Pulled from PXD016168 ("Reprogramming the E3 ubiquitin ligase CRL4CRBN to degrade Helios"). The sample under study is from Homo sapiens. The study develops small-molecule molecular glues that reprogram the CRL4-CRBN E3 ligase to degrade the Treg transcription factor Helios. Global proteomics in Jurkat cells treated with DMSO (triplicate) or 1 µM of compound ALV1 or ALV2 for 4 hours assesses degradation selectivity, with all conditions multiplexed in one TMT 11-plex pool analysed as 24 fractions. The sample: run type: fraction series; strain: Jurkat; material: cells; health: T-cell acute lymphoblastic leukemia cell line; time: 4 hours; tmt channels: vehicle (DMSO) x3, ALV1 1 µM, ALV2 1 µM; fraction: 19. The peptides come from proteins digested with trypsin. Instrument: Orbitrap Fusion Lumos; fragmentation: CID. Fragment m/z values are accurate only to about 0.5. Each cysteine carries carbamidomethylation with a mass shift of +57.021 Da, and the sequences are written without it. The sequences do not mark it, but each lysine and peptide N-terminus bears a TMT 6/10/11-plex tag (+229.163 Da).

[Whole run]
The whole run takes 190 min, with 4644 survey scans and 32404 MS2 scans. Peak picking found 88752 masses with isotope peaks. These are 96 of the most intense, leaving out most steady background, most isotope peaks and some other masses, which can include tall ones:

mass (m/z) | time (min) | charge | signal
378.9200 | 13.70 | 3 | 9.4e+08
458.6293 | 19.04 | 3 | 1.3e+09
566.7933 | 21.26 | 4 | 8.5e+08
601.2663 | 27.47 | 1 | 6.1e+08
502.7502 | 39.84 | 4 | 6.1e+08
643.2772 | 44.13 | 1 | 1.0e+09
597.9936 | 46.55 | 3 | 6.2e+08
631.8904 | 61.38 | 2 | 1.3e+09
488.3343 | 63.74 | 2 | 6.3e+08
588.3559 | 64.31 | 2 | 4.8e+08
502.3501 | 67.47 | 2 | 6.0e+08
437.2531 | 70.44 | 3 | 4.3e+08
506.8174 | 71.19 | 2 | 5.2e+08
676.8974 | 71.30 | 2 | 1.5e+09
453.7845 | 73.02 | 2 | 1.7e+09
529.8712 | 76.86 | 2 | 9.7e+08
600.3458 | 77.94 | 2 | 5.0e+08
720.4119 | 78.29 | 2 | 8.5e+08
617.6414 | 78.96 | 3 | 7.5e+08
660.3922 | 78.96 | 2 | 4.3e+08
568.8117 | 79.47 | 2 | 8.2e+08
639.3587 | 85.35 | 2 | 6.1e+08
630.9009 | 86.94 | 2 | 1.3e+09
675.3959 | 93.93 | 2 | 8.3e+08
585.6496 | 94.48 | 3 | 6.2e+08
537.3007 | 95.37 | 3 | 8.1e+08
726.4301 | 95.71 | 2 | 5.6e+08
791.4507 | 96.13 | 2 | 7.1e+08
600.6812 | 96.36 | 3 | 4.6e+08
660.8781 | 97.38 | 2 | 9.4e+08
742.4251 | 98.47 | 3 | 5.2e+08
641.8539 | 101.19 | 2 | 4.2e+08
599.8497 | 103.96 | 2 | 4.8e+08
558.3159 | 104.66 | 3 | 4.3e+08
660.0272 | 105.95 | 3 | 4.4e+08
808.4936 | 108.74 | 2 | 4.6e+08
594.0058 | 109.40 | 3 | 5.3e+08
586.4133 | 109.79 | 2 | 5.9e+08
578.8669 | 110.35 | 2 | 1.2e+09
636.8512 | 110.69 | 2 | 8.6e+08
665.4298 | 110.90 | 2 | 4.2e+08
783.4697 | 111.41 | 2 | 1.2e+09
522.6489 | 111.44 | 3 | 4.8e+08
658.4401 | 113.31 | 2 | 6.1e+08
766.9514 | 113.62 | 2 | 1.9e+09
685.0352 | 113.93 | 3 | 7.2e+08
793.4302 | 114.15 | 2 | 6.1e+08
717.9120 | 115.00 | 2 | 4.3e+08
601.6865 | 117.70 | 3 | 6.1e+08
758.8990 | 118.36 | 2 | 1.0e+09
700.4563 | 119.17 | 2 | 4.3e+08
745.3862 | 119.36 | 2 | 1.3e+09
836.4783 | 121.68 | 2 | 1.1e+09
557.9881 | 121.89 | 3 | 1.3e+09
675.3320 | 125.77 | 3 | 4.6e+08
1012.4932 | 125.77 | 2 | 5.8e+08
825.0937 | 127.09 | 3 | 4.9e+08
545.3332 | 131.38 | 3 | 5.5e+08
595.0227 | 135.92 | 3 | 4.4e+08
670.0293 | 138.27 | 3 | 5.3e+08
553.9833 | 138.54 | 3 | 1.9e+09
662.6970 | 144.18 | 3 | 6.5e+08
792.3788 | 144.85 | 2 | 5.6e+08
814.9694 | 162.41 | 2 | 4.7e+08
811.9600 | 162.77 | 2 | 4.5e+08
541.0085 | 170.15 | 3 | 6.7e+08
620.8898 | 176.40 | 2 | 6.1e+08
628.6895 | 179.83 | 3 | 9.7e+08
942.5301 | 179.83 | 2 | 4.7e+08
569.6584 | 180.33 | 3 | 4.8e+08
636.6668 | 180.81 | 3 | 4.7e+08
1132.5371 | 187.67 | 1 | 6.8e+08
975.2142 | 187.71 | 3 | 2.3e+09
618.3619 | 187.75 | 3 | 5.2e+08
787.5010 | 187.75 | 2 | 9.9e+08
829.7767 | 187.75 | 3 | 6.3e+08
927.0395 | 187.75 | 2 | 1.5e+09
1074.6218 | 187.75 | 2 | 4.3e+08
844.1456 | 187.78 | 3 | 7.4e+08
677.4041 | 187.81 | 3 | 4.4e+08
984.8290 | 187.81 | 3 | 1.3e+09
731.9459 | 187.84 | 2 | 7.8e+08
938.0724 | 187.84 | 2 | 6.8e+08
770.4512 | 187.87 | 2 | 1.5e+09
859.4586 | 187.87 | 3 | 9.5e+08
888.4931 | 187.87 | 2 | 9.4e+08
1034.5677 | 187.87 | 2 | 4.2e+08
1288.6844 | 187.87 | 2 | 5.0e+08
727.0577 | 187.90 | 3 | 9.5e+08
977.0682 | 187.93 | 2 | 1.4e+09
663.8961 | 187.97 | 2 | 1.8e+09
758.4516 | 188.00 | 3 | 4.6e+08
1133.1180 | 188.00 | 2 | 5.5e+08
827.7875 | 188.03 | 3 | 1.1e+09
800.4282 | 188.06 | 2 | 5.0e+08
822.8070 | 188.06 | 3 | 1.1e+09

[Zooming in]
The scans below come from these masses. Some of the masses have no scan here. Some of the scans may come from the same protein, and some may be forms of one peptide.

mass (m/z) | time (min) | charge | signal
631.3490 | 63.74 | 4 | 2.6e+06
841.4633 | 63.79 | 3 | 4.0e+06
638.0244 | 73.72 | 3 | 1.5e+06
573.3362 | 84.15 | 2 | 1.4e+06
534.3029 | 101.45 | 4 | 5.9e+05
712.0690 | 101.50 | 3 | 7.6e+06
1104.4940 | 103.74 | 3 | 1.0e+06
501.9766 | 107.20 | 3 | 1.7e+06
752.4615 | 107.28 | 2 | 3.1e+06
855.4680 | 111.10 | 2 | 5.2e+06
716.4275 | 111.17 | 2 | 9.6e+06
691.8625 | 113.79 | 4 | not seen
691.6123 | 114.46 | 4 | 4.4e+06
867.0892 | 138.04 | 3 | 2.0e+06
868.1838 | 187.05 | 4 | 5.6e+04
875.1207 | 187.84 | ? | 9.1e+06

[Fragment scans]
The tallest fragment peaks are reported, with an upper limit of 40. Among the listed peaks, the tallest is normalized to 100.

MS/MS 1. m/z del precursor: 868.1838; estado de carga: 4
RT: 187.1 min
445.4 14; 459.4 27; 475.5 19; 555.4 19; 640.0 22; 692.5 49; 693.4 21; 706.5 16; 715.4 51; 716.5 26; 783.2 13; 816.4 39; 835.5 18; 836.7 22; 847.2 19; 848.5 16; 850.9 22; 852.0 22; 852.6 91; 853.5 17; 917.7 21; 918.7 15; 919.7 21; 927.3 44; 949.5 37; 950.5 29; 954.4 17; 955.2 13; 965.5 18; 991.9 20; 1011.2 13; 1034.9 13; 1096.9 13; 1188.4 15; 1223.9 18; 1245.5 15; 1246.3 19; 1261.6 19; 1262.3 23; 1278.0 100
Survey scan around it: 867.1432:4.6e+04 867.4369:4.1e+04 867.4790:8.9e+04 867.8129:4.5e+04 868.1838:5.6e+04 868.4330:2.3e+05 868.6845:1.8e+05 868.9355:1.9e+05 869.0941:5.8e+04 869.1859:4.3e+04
Sequence: LPDHPQPM(+15.99)EILNLYLGDSLEPHPGECPR
Estimated probability: 0.90
Other candidates: none close
Source protein: PH and SEC7 domain-containing protein 4 (PSD4, Q8NDX1)
Ions assigned: 715.4 [y6]; 852.6 [y7 +H]; 949.5 [y8 +P]; 475.5 [y8²⁺]; 640.0 [y11²⁺ +SLE]; 555.4 [b3 +LPD]; 692.5 [b4 +H]; 917.7 [b6 +PQ]; 459.4 [b6²⁺]; 954.4 [b14²⁺]; 1096.9 [b17²⁺ +LGD]; 835.5 [y7-NH3]; 693.4 [b4 M+1]; 716.5 [y6 M+1]; 853.5 [y7 M+1]; 918.7 [b6 M+1]; 950.5 [y8 M+1]

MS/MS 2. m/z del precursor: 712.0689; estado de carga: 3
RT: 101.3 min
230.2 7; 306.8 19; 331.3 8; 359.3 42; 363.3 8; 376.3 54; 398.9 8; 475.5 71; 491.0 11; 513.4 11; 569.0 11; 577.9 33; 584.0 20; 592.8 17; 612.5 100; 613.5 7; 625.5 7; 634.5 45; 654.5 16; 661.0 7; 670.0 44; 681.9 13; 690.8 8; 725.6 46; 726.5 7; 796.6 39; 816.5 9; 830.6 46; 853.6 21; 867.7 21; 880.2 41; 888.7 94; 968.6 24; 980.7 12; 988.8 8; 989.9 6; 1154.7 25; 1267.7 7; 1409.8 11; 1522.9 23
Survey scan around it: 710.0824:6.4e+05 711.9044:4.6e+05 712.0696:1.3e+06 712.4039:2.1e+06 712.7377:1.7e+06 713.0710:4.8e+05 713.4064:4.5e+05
Sequence: EPPTAQDGELAALHVK
Estimated probability: 0.99
Other candidates: none close
Source protein: Pericentrin (PCNT, O95613)
Ions assigned: 376.3 [y1 +K]; 475.5 [y2 +V]; 612.5 [y3 +H]; 306.8 [y3²⁺]; 725.6 [y4 +L]; 796.6 [y5 +A]; 398.9 [y5²⁺]; 867.7 [y6 +A]; 980.7 [y7 +L]; 491.0 [y7²⁺]; 584.0 [y9²⁺ +GE]; 888.7 [y15²⁺]; 592.8 [y15³⁺]; 359.3 [b1 +E]; 654.5 [b4 +PPT]; 853.6 [b6 +AQ]; 968.6 [b7 +D]; 513.4 [b8²⁺ +G]; 1154.7 [b9 +E]; 577.9 [b9²⁺]; 1267.7 [b10 +L]; 634.5 [b10²⁺]; 670.0 [b11²⁺ +A]; 1522.9 [b13 +AL]; 830.6 [b14²⁺ +H]; 880.2 [b15²⁺ +V]; 569.0 [b9-H2O²⁺]; 625.5 [b10-H2O²⁺]; 661.0 [b11-H2O²⁺]; 331.3 [a1]; 363.3 [y4²⁺ or b5²⁺]; 1409.8 [b12 or y11]; 613.5 [y3 M+1]; 726.5 [y4 M+1]

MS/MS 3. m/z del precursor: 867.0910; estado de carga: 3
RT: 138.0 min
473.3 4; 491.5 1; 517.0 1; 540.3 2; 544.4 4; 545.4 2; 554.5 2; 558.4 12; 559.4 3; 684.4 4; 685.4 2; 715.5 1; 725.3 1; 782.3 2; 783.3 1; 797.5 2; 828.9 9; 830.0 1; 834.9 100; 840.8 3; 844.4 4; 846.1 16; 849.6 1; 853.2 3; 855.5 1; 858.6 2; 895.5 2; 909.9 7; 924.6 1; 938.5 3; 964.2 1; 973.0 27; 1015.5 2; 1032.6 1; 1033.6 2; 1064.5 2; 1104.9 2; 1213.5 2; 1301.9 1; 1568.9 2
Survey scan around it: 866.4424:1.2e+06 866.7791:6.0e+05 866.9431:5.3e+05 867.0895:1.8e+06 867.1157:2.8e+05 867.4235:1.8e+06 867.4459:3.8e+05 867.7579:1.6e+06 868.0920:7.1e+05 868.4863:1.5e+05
Sequence: QDAPPWGSGVELTHLGS(+79.97)PSAQR
Estimated probability: 0.85
Other candidates: none close
Source protein: PH and SEC7 domain-containing protein 4 (PSD4, Q8NDX1)
Ions assigned: 558.4 [y5]; 782.3 [y7 +GS(+79.97)]; 895.5 [y8 +L]; 1032.6 [y9 +H]; 473.3 [b2 +QD]; 544.4 [b3 +A]; 924.6 [b6 +PPW]; 853.2 [b14²⁺]; 684.4 [y7-H3PO4]; 797.5 [y8-H3PO4]; 973.0 [b17-H3PO4²⁺]; 834.9 [p-H3PO4³⁺]; 545.4 [b3 M+1]; 559.4 [y5 M+1]; 685.4 [y7-H3PO4 M+1]; 783.3 [y7 M+1]

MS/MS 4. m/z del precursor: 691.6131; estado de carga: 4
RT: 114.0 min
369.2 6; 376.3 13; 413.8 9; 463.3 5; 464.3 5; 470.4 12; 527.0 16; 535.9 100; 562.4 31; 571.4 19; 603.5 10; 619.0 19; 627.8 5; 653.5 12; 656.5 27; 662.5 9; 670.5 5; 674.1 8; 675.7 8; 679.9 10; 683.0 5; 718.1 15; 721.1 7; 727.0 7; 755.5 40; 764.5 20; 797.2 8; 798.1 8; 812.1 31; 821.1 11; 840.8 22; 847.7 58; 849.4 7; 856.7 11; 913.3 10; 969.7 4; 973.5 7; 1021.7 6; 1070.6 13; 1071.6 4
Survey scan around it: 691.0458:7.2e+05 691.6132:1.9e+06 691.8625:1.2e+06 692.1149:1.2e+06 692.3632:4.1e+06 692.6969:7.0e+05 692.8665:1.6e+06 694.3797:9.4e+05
Sequence: DESHQILALSEGLAPPSGEPHPPR
Estimated probability: 0.99
Other candidates: none close
Source protein: Pericentrin (PCNT, O95613)
Ions assigned: 369.2 [y3 +PPR]; 603.5 [y5 +PH]; 973.5 [y9]; 1070.6 [y10 +P]; 535.9 [y10²⁺]; 627.8 [y12²⁺ +LA]; 656.5 [y13²⁺ +G]; 721.1 [y14²⁺ +E]; 764.5 [y15²⁺ +S]; 821.1 [y16²⁺ +L]; 856.7 [y17²⁺ +A]; 913.3 [y18²⁺ +L]; 969.7 [y19²⁺ +I]; 413.8 [b5²⁺]; 470.4 [b6²⁺ +I]; 527.0 [b7²⁺ +L]; 562.4 [b8²⁺ +A]; 662.5 [b10²⁺ +LS]; 727.0 [b11²⁺ +E]; 755.5 [b12²⁺ +G]; 812.1 [b13²⁺ +L]; 847.7 [b14²⁺ +A]; 571.4 [y11²⁺ or y17³⁺]; 619.0 [b9²⁺ or y12-H2O²⁺]; 1071.6 [y10 M+1]

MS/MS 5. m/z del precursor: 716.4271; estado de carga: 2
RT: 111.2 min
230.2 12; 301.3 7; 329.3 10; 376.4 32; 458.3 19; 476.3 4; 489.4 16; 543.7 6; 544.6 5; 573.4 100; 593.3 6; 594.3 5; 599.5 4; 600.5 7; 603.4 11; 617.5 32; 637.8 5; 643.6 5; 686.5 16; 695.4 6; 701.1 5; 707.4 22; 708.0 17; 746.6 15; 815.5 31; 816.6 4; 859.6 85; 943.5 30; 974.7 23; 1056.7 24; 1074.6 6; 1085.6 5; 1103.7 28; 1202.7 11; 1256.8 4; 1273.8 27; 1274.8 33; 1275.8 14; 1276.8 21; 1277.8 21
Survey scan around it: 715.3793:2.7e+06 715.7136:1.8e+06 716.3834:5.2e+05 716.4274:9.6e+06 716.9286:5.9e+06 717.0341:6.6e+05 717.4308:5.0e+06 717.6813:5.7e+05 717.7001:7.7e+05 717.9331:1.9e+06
Sequence: VEDLEQLK
Estimated probability: 0.99
Other candidates: none close
Source protein: Pericentrin (PCNT, O95613)
Ions assigned: 376.4 [y1 +K]; 489.4 [y2 +L]; 617.5 [y3 +Q]; 746.6 [y4 +E]; 859.6 [y5 +L]; 974.7 [y6 +D]; 1103.7 [y7 +E]; 329.3 [b1 +V]; 458.3 [b2 +E]; 573.4 [b3 +D]; 686.5 [b4 +L]; 815.5 [b5 +E]; 943.5 [b6 +Q]; 1056.7 [b7 +L]; 599.5 [y3-H2O]; 600.5 [y3-NH3]; 1085.6 [y7-H2O]; 301.3 [a1]; 707.4 [p-H2O²⁺]; 816.6 [b5 M+1]

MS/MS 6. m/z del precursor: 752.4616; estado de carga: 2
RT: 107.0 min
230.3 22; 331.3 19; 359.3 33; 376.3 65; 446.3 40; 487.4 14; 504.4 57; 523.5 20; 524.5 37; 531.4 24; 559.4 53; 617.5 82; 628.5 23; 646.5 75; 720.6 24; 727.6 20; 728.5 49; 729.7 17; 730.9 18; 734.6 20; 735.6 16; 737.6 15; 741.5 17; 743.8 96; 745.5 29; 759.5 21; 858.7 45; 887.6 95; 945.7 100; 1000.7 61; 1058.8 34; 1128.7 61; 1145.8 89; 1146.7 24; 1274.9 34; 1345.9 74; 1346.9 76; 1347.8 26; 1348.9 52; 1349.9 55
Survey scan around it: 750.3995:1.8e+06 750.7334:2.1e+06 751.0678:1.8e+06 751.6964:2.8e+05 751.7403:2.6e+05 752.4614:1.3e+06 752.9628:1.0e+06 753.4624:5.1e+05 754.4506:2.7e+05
Sequence: ESLSLQLQK
Estimated probability: 0.99
Other candidates: none close
Source protein: Pericentrin (PCNT, O95613)
Ions assigned: 376.3 [y1 +K]; 504.4 [y2 +Q]; 617.5 [y3 +L]; 745.5 [y4 +Q]; 858.7 [y5 +L]; 945.7 [y6 +S]; 1058.8 [y7 +L]; 1145.8 [y8 +S]; 359.3 [b1 +E]; 446.3 [b2 +S]; 559.4 [b3 +L]; 646.5 [b4 +S]; 759.5 [b5 +L]; 887.6 [b6 +Q]; 1000.7 [b7 +L]; 1128.7 [b8 +Q]; 487.4 [y2-NH3]; 727.6 [y4-H2O]; 628.5 [b4-H2O]; 741.5 [b5-H2O]; 331.3 [a1]; 531.4 [a3]; 743.8 [p-H2O²⁺]; 1146.7 [y8 M+1]

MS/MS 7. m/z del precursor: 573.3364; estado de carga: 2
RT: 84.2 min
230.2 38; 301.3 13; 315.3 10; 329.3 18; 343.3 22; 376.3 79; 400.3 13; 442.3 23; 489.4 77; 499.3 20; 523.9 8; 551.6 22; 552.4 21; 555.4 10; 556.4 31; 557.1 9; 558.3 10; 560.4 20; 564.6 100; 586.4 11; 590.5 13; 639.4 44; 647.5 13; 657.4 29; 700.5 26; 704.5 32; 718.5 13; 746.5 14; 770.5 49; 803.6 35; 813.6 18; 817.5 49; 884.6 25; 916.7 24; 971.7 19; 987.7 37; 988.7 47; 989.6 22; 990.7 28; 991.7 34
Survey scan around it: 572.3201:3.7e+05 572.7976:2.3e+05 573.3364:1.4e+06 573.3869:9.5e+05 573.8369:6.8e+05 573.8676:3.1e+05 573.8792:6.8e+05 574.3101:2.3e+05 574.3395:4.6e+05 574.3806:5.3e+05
Sequence: VAWNLASR
Estimated probability: 0.99
Other candidates: none close
Source protein: PH and SEC7 domain-containing protein 4 (PSD4, Q8NDX1)
Ions assigned: 560.4 [y5]; 746.5 [y6 +W]; 817.5 [y7 +A]; 329.3 [b1 +V]; 400.3 [b2 +A]; 586.4 [b3 +W]; 700.5 [b4 +N]; 813.6 [b5 +L]; 884.6 [b6 +A]; 971.7 [b7 +S]; 315.3 [y3-H2O]; 301.3 [a1]; 558.3 [a3]; 564.6 [p-H2O²⁺]

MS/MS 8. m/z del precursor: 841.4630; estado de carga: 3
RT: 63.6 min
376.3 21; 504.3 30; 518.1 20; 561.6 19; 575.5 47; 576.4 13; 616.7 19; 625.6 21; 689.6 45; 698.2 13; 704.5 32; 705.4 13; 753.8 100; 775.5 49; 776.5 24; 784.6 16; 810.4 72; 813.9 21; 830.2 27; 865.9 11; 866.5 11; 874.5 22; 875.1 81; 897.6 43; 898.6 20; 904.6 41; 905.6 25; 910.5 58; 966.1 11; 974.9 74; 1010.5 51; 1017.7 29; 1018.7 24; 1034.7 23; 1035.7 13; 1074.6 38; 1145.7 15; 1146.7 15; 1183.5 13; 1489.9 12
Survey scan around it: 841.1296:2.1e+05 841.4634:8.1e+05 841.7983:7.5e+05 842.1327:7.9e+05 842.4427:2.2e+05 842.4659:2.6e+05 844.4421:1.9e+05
Sequence: VQQQALHSQQQLEAEAQK
Estimated probability: 0.99
Other candidates: none close
Source protein: Pericentrin (PCNT, O95613)
Ions assigned: 376.3 [y1 +K]; 504.3 [y2 +Q]; 575.5 [y3 +A]; 704.5 [y4 +E]; 775.5 [y5 +A]; 904.6 [y6 +E]; 1017.7 [y7 +L]; 1145.7 [y8 +Q]; 813.9 [y12²⁺]; 784.6 [b5]; 897.6 [b6 +L]; 1034.7 [b7 +H]; 518.1 [b7²⁺]; 561.6 [b8²⁺ +S]; 625.6 [b9²⁺ +Q]; 753.8 [b11²⁺ +QQ]; 810.4 [b12²⁺ +L]; 874.5 [b13²⁺ +E]; 974.9 [b15²⁺ +AE]; 1010.5 [b16²⁺ +A]; 689.6 [b10²⁺ or y16³⁺]; 576.4 [y3 M+1]; 705.4 [y4 M+1]; 776.5 [y5 M+1]; 898.6 [b6 M+1]; 1035.7 [b7 M+1]

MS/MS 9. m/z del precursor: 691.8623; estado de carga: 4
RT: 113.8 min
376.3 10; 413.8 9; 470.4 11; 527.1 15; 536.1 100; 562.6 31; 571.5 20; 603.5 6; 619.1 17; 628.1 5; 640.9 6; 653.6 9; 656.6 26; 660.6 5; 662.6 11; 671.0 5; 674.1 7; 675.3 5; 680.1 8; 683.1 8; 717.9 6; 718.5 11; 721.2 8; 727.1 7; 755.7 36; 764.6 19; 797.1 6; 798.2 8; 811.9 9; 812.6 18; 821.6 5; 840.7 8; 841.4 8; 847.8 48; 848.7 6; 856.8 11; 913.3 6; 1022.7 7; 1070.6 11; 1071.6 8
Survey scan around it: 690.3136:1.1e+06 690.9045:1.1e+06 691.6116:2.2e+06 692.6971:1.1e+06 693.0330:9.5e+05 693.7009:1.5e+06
Sequence: DESHQILALSEGLAPPSGEPHPPR via the M+1 peak
Estimated probability: 0.85
Other candidates: none close
Source protein: Pericentrin (PCNT, O95613)
Ions assigned: 1070.6 [y10]; 536.1 [y10²⁺]; 628.1 [y12²⁺ +LA]; 656.6 [y13²⁺ +G]; 721.2 [y14²⁺ +E]; 764.6 [y15²⁺ +S]; 856.8 [y17²⁺ +AL]; 913.3 [y18²⁺ +L]; 413.8 [b5²⁺]; 470.4 [b6²⁺ +I]; 527.1 [b7²⁺ +L]; 562.6 [b8²⁺ +A]; 662.6 [b10²⁺ +LS]; 727.1 [b11²⁺ +E]; 755.7 [b12²⁺ +G]; 847.8 [b14²⁺ +LA]; 571.5 [y11²⁺ or y17³⁺]; 619.1 [b9²⁺ or y12-H2O²⁺]; 811.9 [b13²⁺ or y16-H2O²⁺]; 1071.6 [y10 M+1]

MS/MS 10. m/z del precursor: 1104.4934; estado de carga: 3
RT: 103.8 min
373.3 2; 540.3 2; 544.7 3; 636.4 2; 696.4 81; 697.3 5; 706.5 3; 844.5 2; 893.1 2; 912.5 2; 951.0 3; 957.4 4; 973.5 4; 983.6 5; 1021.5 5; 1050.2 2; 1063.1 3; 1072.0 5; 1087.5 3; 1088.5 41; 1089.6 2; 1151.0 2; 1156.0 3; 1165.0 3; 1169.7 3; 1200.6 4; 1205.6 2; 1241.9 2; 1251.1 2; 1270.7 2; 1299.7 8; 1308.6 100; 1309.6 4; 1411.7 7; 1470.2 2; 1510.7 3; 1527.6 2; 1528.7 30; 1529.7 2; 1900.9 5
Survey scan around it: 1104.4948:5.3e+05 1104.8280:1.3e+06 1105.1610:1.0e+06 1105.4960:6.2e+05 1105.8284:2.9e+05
Sequence: ETCSHEDPPEPFEEQTWATDPPEPTR
Estimated probability: 0.99
Other candidates: none close
Source protein: PH and SEC7 domain-containing protein 4 (PSD4, Q8NDX1)
Ions assigned: 373.3 [y3 +PTR]; 696.4 [y6 +PPE]; 912.5 [y8 +TD]; 983.6 [y9 +A]; 1169.7 [y10 +W]; 1270.7 [y11 +T]; 1900.9 [y16]; 951.0 [y16²⁺]; 844.5 [b5]; 973.5 [b6 +E]; 1088.5 [b7 +D]; 544.7 [b7²⁺]; 1411.7 [b10 +PPE]; 706.5 [b10²⁺]; 957.4 [b14²⁺]; 1021.5 [b15²⁺ +Q]; 1072.0 [b16²⁺ +T]; 1165.0 [b17²⁺ +W]; 1200.6 [b18²⁺ +A]; 1251.1 [b19²⁺ +T]; 1308.6 [b20²⁺ +D]; 1063.1 [b16-H2O²⁺]; 1156.0 [b17-H2O²⁺]; 1299.7 [b20-H2O²⁺]; 697.3 [y6 M+1]; 1089.6 [b7 M+1]

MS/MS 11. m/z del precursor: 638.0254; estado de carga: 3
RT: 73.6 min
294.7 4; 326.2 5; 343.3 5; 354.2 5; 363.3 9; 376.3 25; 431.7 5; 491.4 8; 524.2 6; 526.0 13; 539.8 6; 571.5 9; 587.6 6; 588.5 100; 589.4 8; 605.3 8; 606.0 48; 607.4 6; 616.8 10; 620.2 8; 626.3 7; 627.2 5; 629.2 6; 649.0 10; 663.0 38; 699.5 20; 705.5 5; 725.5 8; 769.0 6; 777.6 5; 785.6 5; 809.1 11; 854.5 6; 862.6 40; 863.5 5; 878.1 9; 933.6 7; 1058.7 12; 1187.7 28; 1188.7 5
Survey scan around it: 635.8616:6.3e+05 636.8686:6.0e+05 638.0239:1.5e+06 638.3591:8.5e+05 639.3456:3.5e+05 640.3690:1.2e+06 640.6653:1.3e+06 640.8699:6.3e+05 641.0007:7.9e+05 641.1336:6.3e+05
Sequence: ELVQYPVEHPDK
Estimated probability: 0.99
Other candidates: none close
Source protein: Transitional endoplasmic reticulum ATPase (VCP, P55072)
Ions assigned: 376.3 [y1 +K]; 491.4 [y2 +D]; 588.5 [y3 +P]; 294.7 [y3²⁺]; 725.5 [y4 +H]; 363.3 [y4²⁺]; 854.5 [y5 +E]; 526.0 [y7²⁺ +PV]; 607.4 [y8²⁺ +Y]; 777.6 [y11²⁺ +LVQ]; 571.5 [b3 +ELV]; 699.5 [b4 +Q]; 862.6 [b5 +Y]; 1058.7 [b7 +PV]; 1187.7 [b8 +E]; 663.0 [b9²⁺ +H]; 589.4 [y3 M+1]; 863.5 [b5 M+1]; 1188.7 [b8 M+1]

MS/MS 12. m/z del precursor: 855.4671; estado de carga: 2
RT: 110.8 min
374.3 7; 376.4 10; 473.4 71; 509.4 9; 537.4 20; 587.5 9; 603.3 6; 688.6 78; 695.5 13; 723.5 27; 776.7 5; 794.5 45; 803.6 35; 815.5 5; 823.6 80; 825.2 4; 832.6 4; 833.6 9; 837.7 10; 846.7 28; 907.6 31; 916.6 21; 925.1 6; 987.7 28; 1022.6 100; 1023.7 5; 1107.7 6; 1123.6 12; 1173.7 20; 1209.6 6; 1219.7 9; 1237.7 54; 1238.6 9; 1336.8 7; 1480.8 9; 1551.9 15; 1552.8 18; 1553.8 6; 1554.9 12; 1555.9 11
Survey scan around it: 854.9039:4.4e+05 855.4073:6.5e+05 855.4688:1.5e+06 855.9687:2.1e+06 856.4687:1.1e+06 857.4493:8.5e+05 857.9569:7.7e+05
Sequence: GSYWAIDTNPK
Estimated probability: 0.99
Other candidates: none close
Source protein: Forkhead box protein J3 (FOXJ3, Q9UPW0)
Ions assigned: 376.4 [y1 +K]; 473.4 [y2 +P]; 587.5 [y3 +N]; 688.6 [y4 +T]; 803.6 [y5 +D]; 916.6 [y6 +I]; 987.7 [y7 +A]; 1173.7 [y8 +W]; 1336.8 [y9 +Y]; 374.3 [b2 +GS]; 537.4 [b3 +Y]; 723.5 [b4 +W]; 794.5 [b5 +A]; 907.6 [b6 +I]; 1022.6 [b7 +D]; 1123.6 [b8 +T]; 1237.7 [b9 +N]; 776.7 [b5-H2O]; 1219.7 [b9-H2O]; 509.4 [a3]; 695.5 [a4]; 1209.6 [a9]; 846.7 [p-H2O²⁺]; 1023.7 [b7 M+1]; 1238.6 [b9 M+1]

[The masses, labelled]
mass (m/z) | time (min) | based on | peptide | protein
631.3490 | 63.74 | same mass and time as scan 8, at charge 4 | VQQQALHSQQQLEAEAQK | PCNT
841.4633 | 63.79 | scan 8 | VQQQALHSQQQLEAEAQK | PCNT
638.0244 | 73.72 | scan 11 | ELVQYPVEHPDK | VCP
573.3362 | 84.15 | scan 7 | VAWNLASR | PSD4
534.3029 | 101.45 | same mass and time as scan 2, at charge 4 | EPPTAQDGELAALHVK | PCNT
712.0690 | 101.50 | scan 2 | EPPTAQDGELAALHVK | PCNT
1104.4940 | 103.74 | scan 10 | ETCSHEDPPEPFEEQTWATDPPEPTR | PSD4
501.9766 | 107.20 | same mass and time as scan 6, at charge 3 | ESLSLQLQK | PCNT
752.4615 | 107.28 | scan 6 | ESLSLQLQK | PCNT
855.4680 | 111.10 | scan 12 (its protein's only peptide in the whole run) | GSYWAIDTNPK | FOXJ3 (rests on one peptide)
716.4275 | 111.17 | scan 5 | VEDLEQLK | PCNT
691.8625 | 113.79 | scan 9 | DESHQILALSEGLAPPSGEPHPPR via the M+1 peak | PCNT
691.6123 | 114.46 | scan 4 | DESHQILALSEGLAPPSGEPHPPR | PCNT
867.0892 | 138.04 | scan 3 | QDAPPWGSGVELTHLGS(+79.97)PSAQR | PSD4
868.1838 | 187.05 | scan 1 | LPDHPQPM(+15.99)EILNLYLGDSLEPHPGECPR | PSD4
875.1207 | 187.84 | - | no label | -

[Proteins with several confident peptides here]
- Scans 1, 3, 7 and 10: 4 peptides of PH and SEC7 domain-containing protein 4 (PSD4, Q8NDX1). These scans cover residues 7-60, 102-123 and 587-594 of its 1056 residues.
- Scans 2, 4, 5, 6, 8 and 9: 5 peptides of Pericentrin (PCNT, O95613). These scans cover residues 498-505, 842-857, 1089-1097, 2401-2424 and 2811-2828 of its 3336 residues.